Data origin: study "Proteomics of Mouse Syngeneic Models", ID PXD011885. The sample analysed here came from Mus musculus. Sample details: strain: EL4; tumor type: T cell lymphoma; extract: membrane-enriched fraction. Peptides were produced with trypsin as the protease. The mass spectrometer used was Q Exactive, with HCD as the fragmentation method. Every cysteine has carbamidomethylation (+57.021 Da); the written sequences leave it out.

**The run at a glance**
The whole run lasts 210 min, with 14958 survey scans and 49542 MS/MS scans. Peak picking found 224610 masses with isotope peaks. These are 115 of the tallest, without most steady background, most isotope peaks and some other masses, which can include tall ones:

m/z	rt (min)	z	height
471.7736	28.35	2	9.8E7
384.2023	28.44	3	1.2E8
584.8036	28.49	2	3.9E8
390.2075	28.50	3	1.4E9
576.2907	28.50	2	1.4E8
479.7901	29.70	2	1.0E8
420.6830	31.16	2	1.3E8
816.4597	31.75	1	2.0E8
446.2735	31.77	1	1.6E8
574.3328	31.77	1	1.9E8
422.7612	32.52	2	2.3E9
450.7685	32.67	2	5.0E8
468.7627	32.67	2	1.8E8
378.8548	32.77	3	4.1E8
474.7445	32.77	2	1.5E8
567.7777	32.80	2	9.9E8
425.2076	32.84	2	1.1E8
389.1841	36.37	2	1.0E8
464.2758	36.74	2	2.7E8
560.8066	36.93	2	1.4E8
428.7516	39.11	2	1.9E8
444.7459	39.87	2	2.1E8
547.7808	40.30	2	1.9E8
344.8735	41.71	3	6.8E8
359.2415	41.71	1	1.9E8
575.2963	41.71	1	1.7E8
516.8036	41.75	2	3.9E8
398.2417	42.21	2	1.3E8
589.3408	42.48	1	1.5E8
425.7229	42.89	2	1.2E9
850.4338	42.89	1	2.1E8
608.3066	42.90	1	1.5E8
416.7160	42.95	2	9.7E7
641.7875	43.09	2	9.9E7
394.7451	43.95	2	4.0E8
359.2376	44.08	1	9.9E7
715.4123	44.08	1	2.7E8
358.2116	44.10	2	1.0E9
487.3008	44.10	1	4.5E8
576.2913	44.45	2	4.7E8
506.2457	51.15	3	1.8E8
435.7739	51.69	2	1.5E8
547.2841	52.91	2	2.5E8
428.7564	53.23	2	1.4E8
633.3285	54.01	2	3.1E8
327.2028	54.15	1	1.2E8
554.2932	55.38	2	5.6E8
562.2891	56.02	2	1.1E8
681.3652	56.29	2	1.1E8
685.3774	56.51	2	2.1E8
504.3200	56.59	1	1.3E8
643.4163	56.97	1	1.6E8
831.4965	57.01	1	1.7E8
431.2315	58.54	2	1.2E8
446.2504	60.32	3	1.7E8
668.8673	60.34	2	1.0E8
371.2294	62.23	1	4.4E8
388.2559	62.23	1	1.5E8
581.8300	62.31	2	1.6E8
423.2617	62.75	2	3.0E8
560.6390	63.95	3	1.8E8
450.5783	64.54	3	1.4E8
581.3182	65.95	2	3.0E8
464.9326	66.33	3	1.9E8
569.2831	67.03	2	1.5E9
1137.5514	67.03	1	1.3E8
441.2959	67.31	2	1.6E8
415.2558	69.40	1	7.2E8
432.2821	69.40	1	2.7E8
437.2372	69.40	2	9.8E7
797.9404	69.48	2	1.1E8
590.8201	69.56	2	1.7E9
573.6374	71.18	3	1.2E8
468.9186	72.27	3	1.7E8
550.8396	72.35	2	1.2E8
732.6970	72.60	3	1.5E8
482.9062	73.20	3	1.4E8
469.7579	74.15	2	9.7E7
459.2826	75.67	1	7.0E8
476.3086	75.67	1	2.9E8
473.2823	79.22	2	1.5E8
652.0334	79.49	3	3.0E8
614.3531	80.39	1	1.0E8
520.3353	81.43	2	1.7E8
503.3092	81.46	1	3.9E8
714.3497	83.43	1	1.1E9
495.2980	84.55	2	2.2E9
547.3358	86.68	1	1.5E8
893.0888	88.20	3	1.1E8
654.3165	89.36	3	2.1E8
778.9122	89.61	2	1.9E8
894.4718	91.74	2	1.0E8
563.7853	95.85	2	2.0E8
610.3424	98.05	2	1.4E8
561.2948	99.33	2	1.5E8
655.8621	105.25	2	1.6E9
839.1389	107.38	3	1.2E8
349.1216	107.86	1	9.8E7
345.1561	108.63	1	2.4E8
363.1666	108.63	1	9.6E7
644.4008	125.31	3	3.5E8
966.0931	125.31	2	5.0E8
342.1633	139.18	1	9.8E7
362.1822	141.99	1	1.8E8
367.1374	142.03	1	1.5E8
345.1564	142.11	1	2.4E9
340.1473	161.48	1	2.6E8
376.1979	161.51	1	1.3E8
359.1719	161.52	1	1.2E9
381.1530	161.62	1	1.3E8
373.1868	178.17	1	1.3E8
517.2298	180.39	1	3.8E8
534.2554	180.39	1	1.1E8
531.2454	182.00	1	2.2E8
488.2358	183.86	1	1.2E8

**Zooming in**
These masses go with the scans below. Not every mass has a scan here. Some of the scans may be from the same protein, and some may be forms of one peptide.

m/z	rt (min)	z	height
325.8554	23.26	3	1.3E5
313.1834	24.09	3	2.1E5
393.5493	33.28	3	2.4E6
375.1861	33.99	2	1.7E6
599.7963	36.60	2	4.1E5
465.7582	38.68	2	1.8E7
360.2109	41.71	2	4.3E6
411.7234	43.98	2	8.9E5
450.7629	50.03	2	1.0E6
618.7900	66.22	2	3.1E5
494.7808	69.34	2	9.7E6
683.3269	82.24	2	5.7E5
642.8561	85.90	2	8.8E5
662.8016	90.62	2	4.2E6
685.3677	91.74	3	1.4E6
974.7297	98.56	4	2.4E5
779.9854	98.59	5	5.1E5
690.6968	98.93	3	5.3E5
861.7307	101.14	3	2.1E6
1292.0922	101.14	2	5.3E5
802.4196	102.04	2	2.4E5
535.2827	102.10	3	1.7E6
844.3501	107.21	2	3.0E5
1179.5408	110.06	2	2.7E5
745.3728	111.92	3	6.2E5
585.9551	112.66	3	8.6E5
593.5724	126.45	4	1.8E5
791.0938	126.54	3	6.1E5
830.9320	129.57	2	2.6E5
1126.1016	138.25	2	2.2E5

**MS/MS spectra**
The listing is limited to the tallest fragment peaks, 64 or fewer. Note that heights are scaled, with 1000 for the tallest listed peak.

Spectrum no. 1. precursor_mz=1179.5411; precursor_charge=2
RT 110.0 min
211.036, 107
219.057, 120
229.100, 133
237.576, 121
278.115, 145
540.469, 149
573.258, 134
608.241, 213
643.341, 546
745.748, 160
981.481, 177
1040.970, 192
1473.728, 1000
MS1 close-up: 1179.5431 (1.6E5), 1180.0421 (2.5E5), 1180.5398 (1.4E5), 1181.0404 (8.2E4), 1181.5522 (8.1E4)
Sequence: YNPMYSEPVDQDYLPEELR
Certainty: 60%
Labelled peaks:
y12 1473.728
y5 643.341
int. PMYSE 608.241
y17++ 1040.970
b2 278.115
int. PM 229.100

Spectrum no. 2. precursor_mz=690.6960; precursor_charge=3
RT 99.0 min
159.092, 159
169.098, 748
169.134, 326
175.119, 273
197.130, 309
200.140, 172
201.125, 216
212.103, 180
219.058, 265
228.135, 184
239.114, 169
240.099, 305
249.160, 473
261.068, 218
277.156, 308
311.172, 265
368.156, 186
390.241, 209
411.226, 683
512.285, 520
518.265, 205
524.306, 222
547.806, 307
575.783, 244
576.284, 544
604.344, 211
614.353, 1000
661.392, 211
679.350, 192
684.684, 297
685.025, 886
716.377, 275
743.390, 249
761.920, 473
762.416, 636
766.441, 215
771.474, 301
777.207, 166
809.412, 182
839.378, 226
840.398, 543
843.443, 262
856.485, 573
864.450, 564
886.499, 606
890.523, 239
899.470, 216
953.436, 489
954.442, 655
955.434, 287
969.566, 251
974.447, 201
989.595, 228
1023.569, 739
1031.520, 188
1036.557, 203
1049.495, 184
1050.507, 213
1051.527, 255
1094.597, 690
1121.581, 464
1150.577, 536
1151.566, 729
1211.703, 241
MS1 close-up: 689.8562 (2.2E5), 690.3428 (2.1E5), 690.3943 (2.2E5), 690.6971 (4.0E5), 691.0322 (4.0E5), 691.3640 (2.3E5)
Sequence: QQQYSDLLAHDQLLLER
Certainty: 99%
Labelled peaks:
precursor-NH3+++ 685.025
y8 1023.569
y9 1094.597
y13++ iso1 762.416
y7 886.499
y8++ 512.285
y13++ 761.920
y9++ 547.806
b2-NH3 240.099
y6 771.474
precursor-H2O+++ 684.684
y1 175.119
y14++ 843.443
y10++ 604.344
b3-NH3 368.156
b2-H2O 239.114

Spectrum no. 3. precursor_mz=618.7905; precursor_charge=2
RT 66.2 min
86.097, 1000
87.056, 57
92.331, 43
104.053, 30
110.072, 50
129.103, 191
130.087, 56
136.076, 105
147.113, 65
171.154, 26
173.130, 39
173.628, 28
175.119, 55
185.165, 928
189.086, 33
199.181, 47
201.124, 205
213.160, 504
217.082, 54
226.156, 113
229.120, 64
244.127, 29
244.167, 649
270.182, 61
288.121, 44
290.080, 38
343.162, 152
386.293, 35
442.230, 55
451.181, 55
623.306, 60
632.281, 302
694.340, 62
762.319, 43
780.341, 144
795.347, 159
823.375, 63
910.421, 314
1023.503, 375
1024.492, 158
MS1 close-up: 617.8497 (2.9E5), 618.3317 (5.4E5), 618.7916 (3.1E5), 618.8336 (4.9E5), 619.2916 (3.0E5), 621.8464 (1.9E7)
Sequence: DLNVYPAECR
Certainty: 99%
Labelled peaks:
immonium L/I 86.097
y5 632.281
a2 201.124
y6 795.347
b3 343.162
immonium Y 136.076
b2 229.120
immonium N 87.056
y1 175.119
b4 442.230

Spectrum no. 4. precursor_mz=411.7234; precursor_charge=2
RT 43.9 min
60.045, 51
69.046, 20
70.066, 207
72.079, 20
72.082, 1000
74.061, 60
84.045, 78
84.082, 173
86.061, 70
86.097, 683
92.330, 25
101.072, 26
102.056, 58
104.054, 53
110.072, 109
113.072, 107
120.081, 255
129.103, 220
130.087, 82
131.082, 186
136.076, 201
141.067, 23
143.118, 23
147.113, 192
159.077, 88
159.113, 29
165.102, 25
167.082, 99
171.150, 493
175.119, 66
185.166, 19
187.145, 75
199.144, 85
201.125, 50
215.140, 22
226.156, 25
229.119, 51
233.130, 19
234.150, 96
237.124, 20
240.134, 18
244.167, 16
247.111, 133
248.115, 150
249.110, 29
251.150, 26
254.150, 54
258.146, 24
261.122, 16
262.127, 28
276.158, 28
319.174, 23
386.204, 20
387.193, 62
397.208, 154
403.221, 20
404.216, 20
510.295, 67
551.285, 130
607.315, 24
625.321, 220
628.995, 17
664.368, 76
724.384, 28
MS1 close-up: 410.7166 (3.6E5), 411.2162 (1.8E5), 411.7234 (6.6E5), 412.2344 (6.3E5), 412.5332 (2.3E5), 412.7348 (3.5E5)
Sequence: GTLFQEK
Certainty: 99%
Labelled peaks:
immonium L/I 86.097
immonium F 120.081
y1-H2O 129.103
y1 147.113
a2 131.082
immonium K-NH3 84.082
y4 551.285
b2 159.077
y1-NH3 130.087
immonium E-H2O 84.045
y5 664.368
y3-NH3 387.193
immonium T 74.061
immonium E 102.056
b3-H2O 254.150
y2 276.158
immonium Q 101.072
y2-H2O 258.146
b2-H2O 141.067
y3-H2O 386.204
y3 404.216
a3 244.167

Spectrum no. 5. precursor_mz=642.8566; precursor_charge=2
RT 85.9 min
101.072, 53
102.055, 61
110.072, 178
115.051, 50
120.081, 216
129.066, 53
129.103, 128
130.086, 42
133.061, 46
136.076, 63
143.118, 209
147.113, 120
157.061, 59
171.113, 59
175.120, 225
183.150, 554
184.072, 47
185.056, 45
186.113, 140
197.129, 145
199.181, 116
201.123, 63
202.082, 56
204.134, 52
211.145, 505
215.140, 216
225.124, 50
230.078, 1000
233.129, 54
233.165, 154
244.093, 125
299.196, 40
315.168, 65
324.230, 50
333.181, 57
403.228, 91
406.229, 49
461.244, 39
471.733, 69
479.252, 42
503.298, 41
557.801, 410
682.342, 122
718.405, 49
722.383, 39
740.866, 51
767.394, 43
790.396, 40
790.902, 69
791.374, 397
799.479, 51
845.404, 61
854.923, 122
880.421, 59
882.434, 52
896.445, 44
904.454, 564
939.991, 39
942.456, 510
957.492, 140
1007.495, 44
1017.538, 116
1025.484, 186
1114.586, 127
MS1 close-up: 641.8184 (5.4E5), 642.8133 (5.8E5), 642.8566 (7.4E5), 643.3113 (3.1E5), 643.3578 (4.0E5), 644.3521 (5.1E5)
Sequence: AVPLLGCIQEGK
Certainty: 99%
Labelled peaks:
y8 904.454
y10++ 557.801
y7 791.374
a2 143.118
y1-H2O 129.103
y10 1114.586
y1 147.113
y9 1017.538
y3-H2O 315.168
immonium E 102.055
b2 171.113
y3 333.181
immonium Q 101.072
y2 204.134
int. PLL 324.230
y1-NH3 130.086
y4 461.244

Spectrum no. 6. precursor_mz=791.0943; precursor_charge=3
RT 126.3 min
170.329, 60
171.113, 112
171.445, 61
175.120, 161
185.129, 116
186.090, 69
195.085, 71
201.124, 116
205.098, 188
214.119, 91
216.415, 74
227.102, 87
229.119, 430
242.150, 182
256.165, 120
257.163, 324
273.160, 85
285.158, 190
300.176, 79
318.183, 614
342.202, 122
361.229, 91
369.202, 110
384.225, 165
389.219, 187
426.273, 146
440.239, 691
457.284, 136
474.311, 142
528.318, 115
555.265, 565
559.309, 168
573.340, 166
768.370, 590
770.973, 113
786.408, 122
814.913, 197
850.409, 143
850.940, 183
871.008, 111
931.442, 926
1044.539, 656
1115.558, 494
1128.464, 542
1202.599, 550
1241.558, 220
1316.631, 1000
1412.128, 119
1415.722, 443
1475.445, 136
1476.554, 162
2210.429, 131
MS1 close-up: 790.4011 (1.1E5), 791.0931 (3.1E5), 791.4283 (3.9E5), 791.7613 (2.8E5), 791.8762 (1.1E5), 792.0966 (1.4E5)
Sequence: FGLALAVAGGVVNSALYNVDAGHR
Certainty: 99%
Labelled peaks:
y12 1316.631
y8 931.442
y4 440.239
y9 1044.539
b3 318.183
y7 768.370
y5 555.265
y11 1202.599
y10 1115.558
y13 1415.722
y16++ 814.913
int. VAGG 285.158
b2 205.098
b4 389.219
int. GLA 242.150
b6 573.340
y1 175.120
y15++ 786.408
int. ALA 256.165
int. LA 185.129
int. GL 171.113
y3 369.202
int. VN 214.119
b3-H2O 300.176
int. AGG 186.090

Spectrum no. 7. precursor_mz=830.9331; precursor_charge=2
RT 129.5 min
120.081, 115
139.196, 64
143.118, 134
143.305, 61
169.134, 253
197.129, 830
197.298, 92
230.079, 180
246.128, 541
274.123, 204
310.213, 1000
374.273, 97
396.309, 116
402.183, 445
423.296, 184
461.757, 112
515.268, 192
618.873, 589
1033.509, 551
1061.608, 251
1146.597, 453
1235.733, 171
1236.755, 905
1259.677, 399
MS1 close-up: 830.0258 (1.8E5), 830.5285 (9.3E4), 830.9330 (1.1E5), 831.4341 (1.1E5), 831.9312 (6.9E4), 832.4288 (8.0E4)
Sequence: CLQLLSDLEELEAK
Certainty: 90%
Labelled peaks:
y9 1033.509
a2 246.128
y10 1146.597
b3 402.183
y11 1259.677
b2 274.123
b4 515.268

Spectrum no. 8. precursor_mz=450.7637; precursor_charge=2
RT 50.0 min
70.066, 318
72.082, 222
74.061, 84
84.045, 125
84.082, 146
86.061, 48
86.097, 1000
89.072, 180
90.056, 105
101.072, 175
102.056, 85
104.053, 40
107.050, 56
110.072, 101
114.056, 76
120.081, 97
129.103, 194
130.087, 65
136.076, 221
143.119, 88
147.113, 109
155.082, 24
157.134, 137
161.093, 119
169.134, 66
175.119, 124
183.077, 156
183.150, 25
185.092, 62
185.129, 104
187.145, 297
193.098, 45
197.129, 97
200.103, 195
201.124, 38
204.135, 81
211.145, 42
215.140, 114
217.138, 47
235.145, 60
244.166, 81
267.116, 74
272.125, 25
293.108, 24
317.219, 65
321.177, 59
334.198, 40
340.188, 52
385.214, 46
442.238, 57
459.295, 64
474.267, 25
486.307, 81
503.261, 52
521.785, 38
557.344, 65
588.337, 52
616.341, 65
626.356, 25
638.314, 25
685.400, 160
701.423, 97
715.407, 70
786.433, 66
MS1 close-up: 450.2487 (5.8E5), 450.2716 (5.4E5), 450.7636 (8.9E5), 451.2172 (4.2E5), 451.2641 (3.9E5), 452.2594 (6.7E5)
Sequence: AQLEAALGK
Certainty: 99%
Labelled peaks:
immonium L/I 86.097
b2 200.103
y1-H2O 129.103
immonium Q 101.072
b2-NH3 183.077
immonium K-NH3 84.082
immonium E-H2O 84.045
y1 147.113
y7 701.423
immonium E 102.056
y2 204.135
y1-NH3 130.087
y3 317.219
y5 459.295
y6 588.337
int. EAA 272.125

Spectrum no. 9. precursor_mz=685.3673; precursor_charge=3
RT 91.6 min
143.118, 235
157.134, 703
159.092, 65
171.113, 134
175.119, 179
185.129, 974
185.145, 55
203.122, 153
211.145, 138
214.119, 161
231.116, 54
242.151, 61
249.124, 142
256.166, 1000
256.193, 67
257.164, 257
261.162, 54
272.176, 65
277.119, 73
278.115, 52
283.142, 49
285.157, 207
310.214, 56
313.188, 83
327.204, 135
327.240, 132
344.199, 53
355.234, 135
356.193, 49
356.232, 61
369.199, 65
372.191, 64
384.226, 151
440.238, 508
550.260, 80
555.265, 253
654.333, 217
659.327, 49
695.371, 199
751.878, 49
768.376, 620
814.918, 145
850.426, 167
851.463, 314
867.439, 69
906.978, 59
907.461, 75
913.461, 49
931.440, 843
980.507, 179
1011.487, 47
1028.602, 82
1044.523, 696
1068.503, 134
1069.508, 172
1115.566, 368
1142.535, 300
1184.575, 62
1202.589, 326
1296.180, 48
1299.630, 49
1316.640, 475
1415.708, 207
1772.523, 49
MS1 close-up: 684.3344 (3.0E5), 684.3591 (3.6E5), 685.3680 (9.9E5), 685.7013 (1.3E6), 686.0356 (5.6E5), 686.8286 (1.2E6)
Compared with scan 6, this peptide measures about 317.18 Da lighter. Shared peaks include scan 6's y7, y8, y9, y10, y11, y12, y13 and y16++. Shifted by that mass: that scan's b6 to 256.166 (b3 here).
Sequence: ALAVAGGVVNSALYNVDAGHR
Certainty: 99%
Labelled peaks:
b3 256.166
b2 185.129
y8 931.440
a2 157.134
y9 1044.523
y7 768.376
y4 440.238
y12 1316.640
y10 1115.566
y11 1202.589
y5 555.265
int. AV-CO 143.118
y6 654.333
y13 1415.708
int. VAGG 285.157
y1 175.119
y17++ 850.426
int. VN 214.119
y16++ 814.918
b4 355.234
int. AV 171.113
a4 327.240
int. VVN 313.188
y3 369.199
int. VNSA 372.191
y11-H2O 1184.575
int. AVA 242.151
int. YN 278.115

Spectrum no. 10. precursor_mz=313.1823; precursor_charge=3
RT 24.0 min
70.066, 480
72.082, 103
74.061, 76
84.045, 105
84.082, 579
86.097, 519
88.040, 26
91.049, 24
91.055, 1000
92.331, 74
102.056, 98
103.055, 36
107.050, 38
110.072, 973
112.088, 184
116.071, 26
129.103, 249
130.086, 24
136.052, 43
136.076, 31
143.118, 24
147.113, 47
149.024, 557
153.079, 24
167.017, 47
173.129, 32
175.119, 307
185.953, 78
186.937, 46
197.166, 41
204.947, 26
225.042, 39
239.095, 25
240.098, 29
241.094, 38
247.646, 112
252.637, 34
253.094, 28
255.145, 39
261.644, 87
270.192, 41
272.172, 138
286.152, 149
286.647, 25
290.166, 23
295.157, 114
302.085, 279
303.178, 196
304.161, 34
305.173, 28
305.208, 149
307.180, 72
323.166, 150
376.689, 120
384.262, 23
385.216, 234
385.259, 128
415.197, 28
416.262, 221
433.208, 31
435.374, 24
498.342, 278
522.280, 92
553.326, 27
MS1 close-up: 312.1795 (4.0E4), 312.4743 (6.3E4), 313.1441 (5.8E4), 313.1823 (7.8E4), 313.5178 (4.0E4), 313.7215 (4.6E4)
Sequence: RLDHLQR
Certainty: 90%
Labelled peaks:
immonium H 110.072
immonium L/I 86.097
y1 175.119
b3 385.216
y3 416.262
y2 303.178
immonium R-NH3 112.088
y2-NH3 286.152
immonium Q-NH3 84.045
b4 522.280
b4++ 261.644
precursor-H2O+++ 307.180
b2 270.192
b4-H2O++ 252.637
y4 553.326
immonium D 88.040

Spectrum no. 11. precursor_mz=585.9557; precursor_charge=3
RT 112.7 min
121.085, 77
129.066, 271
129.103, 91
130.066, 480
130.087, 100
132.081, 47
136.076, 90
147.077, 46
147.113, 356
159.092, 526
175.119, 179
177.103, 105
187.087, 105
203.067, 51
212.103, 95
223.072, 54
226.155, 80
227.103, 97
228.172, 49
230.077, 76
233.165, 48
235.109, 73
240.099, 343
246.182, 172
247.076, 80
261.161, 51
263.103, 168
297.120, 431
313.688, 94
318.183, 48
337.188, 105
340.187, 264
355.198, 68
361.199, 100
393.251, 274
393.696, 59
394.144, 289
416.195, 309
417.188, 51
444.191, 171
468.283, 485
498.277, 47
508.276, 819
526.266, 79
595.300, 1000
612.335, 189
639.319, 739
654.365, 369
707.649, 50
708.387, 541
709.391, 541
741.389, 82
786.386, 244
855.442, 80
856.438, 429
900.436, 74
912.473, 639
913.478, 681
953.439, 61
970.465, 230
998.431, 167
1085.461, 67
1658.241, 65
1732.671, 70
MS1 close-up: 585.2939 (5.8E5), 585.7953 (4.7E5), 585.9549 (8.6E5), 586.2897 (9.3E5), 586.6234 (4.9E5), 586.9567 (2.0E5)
Sequence: KPELWSDNFMDFVK
Certainty: 99%
Labelled peaks:
y4 508.276
y5 639.319
immonium W 159.092
b4 468.283
b5 654.365
y1 147.113
int. FMD 394.144
y3 393.251
int. PEL 340.187
y6 786.386
b8 970.465
y2 246.182
y8-NH3 998.431
b3-H2O 337.188
y1-NH3 130.087
y1-H2O 129.103
b6 741.389
b2 226.155
int. PELW 526.266
y7 900.436
b3 355.198
y9-NH3 1085.461
b8-NH3 953.439
y6++ 393.696
y2-H2O 228.172

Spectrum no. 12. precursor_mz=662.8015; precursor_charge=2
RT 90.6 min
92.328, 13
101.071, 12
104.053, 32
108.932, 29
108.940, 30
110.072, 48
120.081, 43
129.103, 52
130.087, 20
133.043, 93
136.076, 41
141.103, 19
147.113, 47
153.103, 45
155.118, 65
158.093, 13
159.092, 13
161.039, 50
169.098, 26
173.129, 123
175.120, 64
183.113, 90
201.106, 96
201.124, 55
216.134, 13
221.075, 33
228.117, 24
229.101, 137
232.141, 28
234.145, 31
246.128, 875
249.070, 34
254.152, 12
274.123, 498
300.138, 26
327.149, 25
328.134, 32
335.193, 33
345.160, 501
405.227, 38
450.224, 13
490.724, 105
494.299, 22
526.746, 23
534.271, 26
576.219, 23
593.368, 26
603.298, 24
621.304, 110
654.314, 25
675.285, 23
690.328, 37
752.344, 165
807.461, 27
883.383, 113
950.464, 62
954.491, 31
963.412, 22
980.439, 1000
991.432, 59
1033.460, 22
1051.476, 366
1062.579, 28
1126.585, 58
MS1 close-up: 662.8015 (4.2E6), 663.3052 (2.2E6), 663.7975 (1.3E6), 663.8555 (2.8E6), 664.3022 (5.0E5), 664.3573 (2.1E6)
Sequence: CLAPMMSEVMR
Certainty: 99%
Labelled peaks:
y8 980.439
a2 246.128
b3 345.160
b2 274.123
y9 1051.476
y6 752.344
int. PM 229.101
y7 883.383
y5 621.304
y8++ 490.724
int. PM-CO 201.106
a1 133.043
y1 175.120
y3 405.227
immonium M 104.053
int. APM 300.138
y4 534.271
int. AP 169.098
b3-H2O 327.149
y5-H2O 603.298
int. PMMSEV 675.285
int. PMMSE 576.219
y9-H2O 1033.460
y8-NH3 963.412
int. AP-CO 141.103
y1-NH3 158.093

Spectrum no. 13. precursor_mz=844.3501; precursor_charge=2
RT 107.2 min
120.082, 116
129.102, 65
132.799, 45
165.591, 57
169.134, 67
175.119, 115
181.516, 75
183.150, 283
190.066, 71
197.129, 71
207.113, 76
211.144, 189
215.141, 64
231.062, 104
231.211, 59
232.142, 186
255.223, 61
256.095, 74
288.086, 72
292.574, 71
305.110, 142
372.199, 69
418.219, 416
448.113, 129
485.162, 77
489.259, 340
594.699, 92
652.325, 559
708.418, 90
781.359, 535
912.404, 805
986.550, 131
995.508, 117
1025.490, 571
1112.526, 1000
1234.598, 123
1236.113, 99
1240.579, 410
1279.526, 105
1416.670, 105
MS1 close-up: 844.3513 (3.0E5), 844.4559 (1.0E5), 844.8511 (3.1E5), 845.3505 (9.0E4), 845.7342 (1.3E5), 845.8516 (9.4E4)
Sequence: DDGCQSLMEYAWGR
Certainty: 99%
Labelled peaks:
y9 1112.526
y7 912.404
y8 1025.490
y5 652.325
y6 781.359
y3 418.219
y10 1240.579
y4 489.259
y2 232.142
b4 448.113
y1 175.119
b2 231.062
b3 288.086

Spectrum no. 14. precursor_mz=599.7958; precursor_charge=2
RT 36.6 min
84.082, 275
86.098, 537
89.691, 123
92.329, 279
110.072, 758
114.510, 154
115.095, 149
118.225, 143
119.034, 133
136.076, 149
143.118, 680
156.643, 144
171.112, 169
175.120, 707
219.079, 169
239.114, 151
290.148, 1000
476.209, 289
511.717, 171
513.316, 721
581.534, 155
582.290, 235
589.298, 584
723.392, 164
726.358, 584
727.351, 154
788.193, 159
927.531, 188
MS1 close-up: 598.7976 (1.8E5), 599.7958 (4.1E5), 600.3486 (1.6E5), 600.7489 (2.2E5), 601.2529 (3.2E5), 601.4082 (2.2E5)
Sequence: GLNSTHIADDR
Certainty: 99%
Labelled peaks:
y2 290.148
immonium H 110.072
y1 175.120
a2 143.118
y6 726.358
y5 589.298
immonium L/I 86.098
y4 476.209
b2 171.112
int. TH 239.114

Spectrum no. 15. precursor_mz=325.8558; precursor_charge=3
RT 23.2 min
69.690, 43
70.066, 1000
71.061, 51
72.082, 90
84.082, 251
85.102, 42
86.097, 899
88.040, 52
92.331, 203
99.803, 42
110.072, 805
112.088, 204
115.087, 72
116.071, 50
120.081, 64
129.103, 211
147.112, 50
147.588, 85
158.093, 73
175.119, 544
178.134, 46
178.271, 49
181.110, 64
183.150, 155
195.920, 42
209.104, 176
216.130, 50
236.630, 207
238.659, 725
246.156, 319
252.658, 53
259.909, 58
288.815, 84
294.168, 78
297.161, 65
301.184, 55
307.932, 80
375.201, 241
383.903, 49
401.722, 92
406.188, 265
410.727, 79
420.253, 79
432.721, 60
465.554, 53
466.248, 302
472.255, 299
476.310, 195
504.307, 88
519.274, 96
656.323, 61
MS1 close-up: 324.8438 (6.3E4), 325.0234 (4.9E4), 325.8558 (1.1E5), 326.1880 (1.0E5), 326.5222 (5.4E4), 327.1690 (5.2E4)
Sequence: HRPIPEAR
Certainty: 99%
Labelled peaks:
immonium P 70.066
immonium L/I 86.097
immonium H 110.072
y1 175.119
y2 246.156
y4 472.255
y3 375.201
y4++ 236.630
immonium R-NH3 112.088
a4 476.310
b4 504.307
b2++ 147.588
b2 294.168
y1-NH3 158.093
b5++ 301.184
b4++ 252.658

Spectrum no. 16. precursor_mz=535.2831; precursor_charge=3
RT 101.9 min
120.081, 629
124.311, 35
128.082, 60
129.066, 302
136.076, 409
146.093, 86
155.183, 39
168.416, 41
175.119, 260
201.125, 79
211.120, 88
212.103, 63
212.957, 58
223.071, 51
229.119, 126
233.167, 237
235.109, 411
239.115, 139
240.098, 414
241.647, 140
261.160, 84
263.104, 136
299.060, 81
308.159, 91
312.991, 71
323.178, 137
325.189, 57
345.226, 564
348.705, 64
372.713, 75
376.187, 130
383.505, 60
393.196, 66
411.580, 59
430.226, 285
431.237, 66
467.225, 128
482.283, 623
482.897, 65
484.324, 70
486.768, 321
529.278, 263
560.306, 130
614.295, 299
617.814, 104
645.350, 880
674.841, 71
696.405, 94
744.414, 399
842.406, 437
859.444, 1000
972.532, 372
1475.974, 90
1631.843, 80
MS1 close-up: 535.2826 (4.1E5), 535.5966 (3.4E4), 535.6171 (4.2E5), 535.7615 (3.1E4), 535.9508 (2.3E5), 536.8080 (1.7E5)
Sequence: QQIDFLDVYHGLR
Certainty: 99%
Labelled peaks:
y7 859.444
y5 645.350
immonium F 120.081
y4 482.283
y3 345.226
b7-H2O 842.406
b2-NH3 240.098
int. DF-CO 235.109
immonium Y 136.076
y6 744.414
y8 972.532
y8++ 486.768
b5-H2O 614.295
y7++ 430.226
precursor-H2O+++ 529.278
y1 175.119
int. FL-CO 233.167
y4++ 241.647
b2-H2O 239.115
y5++ 323.178
int. DF 263.104
y9++ 560.306
int. IDF 376.187
b4-H2O 467.225
int. ID 229.119
y10++ 617.814
int. FL 261.160
int. ID-CO 201.125
y6++ 372.713

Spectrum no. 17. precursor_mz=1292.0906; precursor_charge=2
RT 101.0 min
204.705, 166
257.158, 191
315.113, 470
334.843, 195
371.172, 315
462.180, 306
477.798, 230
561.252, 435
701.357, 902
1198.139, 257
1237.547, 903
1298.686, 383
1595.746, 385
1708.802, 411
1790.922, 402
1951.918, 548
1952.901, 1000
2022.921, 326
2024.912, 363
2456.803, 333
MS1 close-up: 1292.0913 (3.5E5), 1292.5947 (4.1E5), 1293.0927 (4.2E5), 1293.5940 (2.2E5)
Sequence: PGCFVAGADINMLSSCTTPQEATR
Certainty: 90%
Labelled peaks:
y11 1237.547
y6 701.357
y18 1951.918
b3 315.113
b5 561.252
y15 1708.802
y19 2022.921
b4 462.180

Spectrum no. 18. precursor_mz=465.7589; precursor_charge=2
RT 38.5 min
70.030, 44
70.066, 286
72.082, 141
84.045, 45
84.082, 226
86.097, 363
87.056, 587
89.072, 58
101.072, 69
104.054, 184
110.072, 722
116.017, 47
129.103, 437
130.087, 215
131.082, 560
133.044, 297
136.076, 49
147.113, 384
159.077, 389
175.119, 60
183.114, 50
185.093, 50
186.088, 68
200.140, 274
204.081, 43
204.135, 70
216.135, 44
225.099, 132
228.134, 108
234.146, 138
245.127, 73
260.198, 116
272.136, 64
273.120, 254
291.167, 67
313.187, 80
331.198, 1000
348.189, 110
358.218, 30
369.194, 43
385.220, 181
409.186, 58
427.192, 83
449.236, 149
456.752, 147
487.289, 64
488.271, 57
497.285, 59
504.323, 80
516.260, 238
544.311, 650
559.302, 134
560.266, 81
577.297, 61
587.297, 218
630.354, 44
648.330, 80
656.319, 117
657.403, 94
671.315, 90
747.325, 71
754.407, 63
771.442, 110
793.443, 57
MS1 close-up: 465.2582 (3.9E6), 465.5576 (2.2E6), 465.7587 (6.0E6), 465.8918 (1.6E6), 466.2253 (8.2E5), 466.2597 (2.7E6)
Sequence: HSTTPFLK
Certainty: 99%
Labelled peaks:
immonium H 110.072
y1-H2O 129.103
y1 147.113
immonium L/I 86.097
immonium P 70.066
immonium K-NH3 84.082
y1-NH3 130.087
precursor-H2O++ 456.752
b2 225.099
y2 260.198
b6 671.315
b4 427.192
y4 504.323
y4-NH3 487.289
b4-H2O 409.186
y7 793.443

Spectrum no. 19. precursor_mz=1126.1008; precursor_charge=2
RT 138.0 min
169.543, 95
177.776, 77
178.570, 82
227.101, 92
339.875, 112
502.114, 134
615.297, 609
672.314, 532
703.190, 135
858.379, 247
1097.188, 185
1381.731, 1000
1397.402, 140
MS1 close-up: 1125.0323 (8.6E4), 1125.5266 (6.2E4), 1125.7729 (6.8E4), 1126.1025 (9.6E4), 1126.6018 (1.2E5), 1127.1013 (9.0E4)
Sequence: SLLEANEIPSLILWGPPGCGK
Certainty: 60%
Labelled peaks:
y13 1381.731
y6 615.297
y7 672.314
y8 858.379

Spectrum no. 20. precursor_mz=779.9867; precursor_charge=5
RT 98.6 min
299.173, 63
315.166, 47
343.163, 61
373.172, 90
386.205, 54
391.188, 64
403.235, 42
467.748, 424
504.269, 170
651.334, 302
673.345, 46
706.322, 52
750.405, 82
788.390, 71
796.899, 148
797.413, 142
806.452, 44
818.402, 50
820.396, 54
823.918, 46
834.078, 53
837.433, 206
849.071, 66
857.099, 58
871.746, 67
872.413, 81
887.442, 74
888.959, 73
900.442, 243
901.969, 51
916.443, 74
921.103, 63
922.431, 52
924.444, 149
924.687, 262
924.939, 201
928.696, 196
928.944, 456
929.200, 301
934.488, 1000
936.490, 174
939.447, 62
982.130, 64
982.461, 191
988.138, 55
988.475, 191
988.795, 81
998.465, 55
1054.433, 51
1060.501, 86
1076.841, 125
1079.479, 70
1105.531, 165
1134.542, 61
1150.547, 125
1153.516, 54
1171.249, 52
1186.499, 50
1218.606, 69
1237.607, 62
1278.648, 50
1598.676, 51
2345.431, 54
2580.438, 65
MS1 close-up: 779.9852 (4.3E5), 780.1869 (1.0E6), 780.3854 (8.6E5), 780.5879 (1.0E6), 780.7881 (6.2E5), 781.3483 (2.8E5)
Sequence: AINSLGIHVLDSSRPTDPLSHSSNCSSEPSVFIEDK
Certainty: 90%
Labelled peaks:
y8 934.488
y8++ 467.748
y5 651.334
y7 837.433
y4 504.269
y10 1150.547
y3-H2O 373.172
y19++ 1060.501
y6 750.405
b17++ 888.959
y3 391.188
b3 299.173
y11 1237.607
b28+++ 988.138
b4 386.205
y7-NH3 820.396
y14 1598.676
int. INS 315.166
b8 806.452

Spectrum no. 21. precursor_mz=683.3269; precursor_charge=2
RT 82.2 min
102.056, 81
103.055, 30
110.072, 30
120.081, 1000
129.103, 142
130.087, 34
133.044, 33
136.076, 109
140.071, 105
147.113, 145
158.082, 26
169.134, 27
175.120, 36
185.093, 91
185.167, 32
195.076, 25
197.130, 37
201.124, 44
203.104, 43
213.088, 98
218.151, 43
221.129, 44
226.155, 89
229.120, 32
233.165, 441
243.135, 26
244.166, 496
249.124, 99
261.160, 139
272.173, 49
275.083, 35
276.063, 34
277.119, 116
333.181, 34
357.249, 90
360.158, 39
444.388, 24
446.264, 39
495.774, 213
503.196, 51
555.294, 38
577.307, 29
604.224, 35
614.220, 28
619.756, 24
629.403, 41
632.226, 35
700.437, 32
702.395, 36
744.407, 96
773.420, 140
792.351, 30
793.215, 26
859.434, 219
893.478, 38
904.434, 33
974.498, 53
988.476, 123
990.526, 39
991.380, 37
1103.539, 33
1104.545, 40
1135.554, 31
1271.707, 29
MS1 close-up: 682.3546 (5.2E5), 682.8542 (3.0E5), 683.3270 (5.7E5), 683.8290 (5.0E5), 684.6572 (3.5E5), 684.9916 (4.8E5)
Sequence: ETFEDCNLLPK
Certainty: 99%
Labelled peaks:
immonium F 120.081
y2 244.166
y7 859.434
y1 147.113
y1-H2O 129.103
y8 988.476
int. FE 277.119
int. TF 249.124
b2-H2O 213.088
y6 744.407
y3 357.249
y2-H2O 226.155
a1 102.056
int. DCNL 503.196
int. TF-CO 221.129
a2 203.104
b3-H2O 360.158
b8-H2O 991.380
int. CN 275.083
b5-H2O 604.224
int. DC 276.063
y1-NH3 130.087
immonium C(cam) 133.044
y9 1135.554

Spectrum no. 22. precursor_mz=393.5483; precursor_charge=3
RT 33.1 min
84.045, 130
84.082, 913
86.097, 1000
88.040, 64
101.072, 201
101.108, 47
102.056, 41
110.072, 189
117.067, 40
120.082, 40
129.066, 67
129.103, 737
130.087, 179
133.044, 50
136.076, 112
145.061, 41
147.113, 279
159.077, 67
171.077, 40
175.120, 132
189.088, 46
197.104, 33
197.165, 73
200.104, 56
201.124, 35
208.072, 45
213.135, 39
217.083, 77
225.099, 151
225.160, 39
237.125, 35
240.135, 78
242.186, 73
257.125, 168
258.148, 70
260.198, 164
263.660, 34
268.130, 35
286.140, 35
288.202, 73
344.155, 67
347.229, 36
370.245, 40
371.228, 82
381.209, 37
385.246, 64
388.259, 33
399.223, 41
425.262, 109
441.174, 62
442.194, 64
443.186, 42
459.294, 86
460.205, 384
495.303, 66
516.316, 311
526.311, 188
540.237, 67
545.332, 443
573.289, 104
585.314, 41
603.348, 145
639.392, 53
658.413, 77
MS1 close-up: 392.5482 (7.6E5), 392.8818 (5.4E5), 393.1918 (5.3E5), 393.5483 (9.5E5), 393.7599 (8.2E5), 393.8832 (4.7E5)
Sequence: SHSEVITHLR
Certainty: 99%
Labelled peaks:
immonium L/I 86.097
immonium H 110.072
y4 526.311
b2 225.099
y1 175.120
immonium E-H2O 84.045
y3 425.262
y2 288.202
b5 540.237
b4 441.174
y5 639.392
immonium E 102.056
y3++ 213.135
y4++ 263.660
a2 197.104
Looks chimeric with: KESDLSGAQIK/3 at m/z 392.55, with y1 147.113, y2 260.198, y3 388.259, y4 459.294, b4 460.205, y5 516.316, b5 573.289, y6 603.348

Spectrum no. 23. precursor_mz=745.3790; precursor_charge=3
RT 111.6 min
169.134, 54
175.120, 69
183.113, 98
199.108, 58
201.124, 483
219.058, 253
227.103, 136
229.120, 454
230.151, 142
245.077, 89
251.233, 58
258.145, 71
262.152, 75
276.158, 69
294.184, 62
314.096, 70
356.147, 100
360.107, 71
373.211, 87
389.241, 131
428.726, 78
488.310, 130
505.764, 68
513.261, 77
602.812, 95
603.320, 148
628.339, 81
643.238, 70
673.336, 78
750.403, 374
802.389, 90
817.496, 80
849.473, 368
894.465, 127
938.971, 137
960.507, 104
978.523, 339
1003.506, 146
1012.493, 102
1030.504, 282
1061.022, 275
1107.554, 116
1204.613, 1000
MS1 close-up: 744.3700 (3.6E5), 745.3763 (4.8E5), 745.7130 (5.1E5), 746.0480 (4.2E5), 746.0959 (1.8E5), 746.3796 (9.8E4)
Sequence: LDEDSLTKQPEEVFDVLEK
Certainty: 99%
Labelled peaks:
y10 1204.613
a2 201.124
b2 229.120
y6 750.403
y7 849.473
y8 978.523
b9 1030.504
y18++ 1061.022
y17++ 1003.506
int. TK 230.151
y16++ 938.971
int. PE 227.103
y3 389.241
y4 488.310
y9 1107.554
y8-H2O 960.507
b9-H2O 1012.493
int. PEE 356.147
y10++ 602.812
int. DE 245.077
int. DED 360.107
y2-H2O 258.145
y2 276.158
int. PE-CO 199.108

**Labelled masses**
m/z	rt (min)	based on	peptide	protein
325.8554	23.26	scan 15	HRPIPEAR	Srfbp1
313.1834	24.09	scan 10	RLDHLQR	Igbp1
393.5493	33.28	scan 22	SHSEVITHLR	Letmd1
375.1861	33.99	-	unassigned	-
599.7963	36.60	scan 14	GLNSTHIADDR	Letmd1
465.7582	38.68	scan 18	HSTTPFLK	Asns
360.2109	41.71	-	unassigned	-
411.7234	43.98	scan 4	GTLFQEK	Sp110
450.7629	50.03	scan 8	AQLEAALGK	Vma12
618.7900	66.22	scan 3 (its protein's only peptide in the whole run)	DLNVYPAECR	Polr1b (rests on one peptide)
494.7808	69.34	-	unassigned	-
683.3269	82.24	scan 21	ETFEDCNLLPK	Asns
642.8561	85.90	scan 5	AVPLLGCIQEGK	Sp110
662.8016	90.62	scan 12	CLAPMMSEVMR	Hadha
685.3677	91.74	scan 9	ALAVAGGVVNSALYNVDAGHR	Phb1
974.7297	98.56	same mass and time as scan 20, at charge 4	AINSLGIHVLDSSRPTDPLSHSSNCSSEPSVFIEDK	Wrnip1
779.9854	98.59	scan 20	AINSLGIHVLDSSRPTDPLSHSSNCSSEPSVFIEDK	Wrnip1
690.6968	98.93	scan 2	QQQYSDLLAHDQLLLER	Inpp5d
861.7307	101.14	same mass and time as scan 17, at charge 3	PGCFVAGADINMLSSCTTPQEATR	Hadha
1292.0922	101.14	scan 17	PGCFVAGADINMLSSCTTPQEATR	Hadha
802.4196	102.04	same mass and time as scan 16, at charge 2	QQIDFLDVYHGLR	Letmd1
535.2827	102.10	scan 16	QQIDFLDVYHGLR	Letmd1
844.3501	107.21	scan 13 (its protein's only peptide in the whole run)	DDGCQSLMEYAWGR	Perp (rests on one peptide)
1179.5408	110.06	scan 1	YNPMYSEPVDQDYLPEELR (uncertain)	Wrnip1, if the peptide is right
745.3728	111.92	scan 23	LDEDSLTKQPEEVFDVLEK	Stk4
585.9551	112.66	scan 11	KPELWSDNFMDFVK	Stk4
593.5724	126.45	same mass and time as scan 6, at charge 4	FGLALAVAGGVVNSALYNVDAGHR	Phb1
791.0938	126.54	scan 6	FGLALAVAGGVVNSALYNVDAGHR	Phb1
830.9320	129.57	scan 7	CLQLLSDLEELEAK	Vma22
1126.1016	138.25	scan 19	SLLEANEIPSLILWGPPGCGK (uncertain)	Wrnip1, if the peptide is right

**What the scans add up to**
- Scans 4 and 5: 2 peptides of Sp110 nuclear body protein (Sp110, Q8BVK9). These scans cover residues 180-191 and 371-377 of its 445 residues.
- Scans 6 and 9: 2 peptides of Prohibitin 1 (Phb1, P67778). These scans cover residues 12-35 of its 272 residues.
- Scans 11 and 23: 2 peptides of Serine/threonine-protein kinase 4 (Stk4, Q9JI11). These scans cover residues 17-35 and 246-259 of its 487 residues.
- Scans 12 and 17: 2 peptides of Trifunctional enzyme subunit alpha, mitochondrial (Hadha, Q8BMS1). These scans cover residues 95-118 and 550-560 of its 763 residues.
- Scans 14, 16 and 22: 3 peptides of LETM1 domain-containing protein 1 (Letmd1, Q924L1). These scans cover residues 175-187, 190-199 and 311-321 of its 360 residues.
- Scans 18 and 21: 2 peptides of Asparagine synthetase [glutamine-hydrolyzing] (Asns, Q61024). These scans cover residues 169-176 and 450-460 of its 561 residues.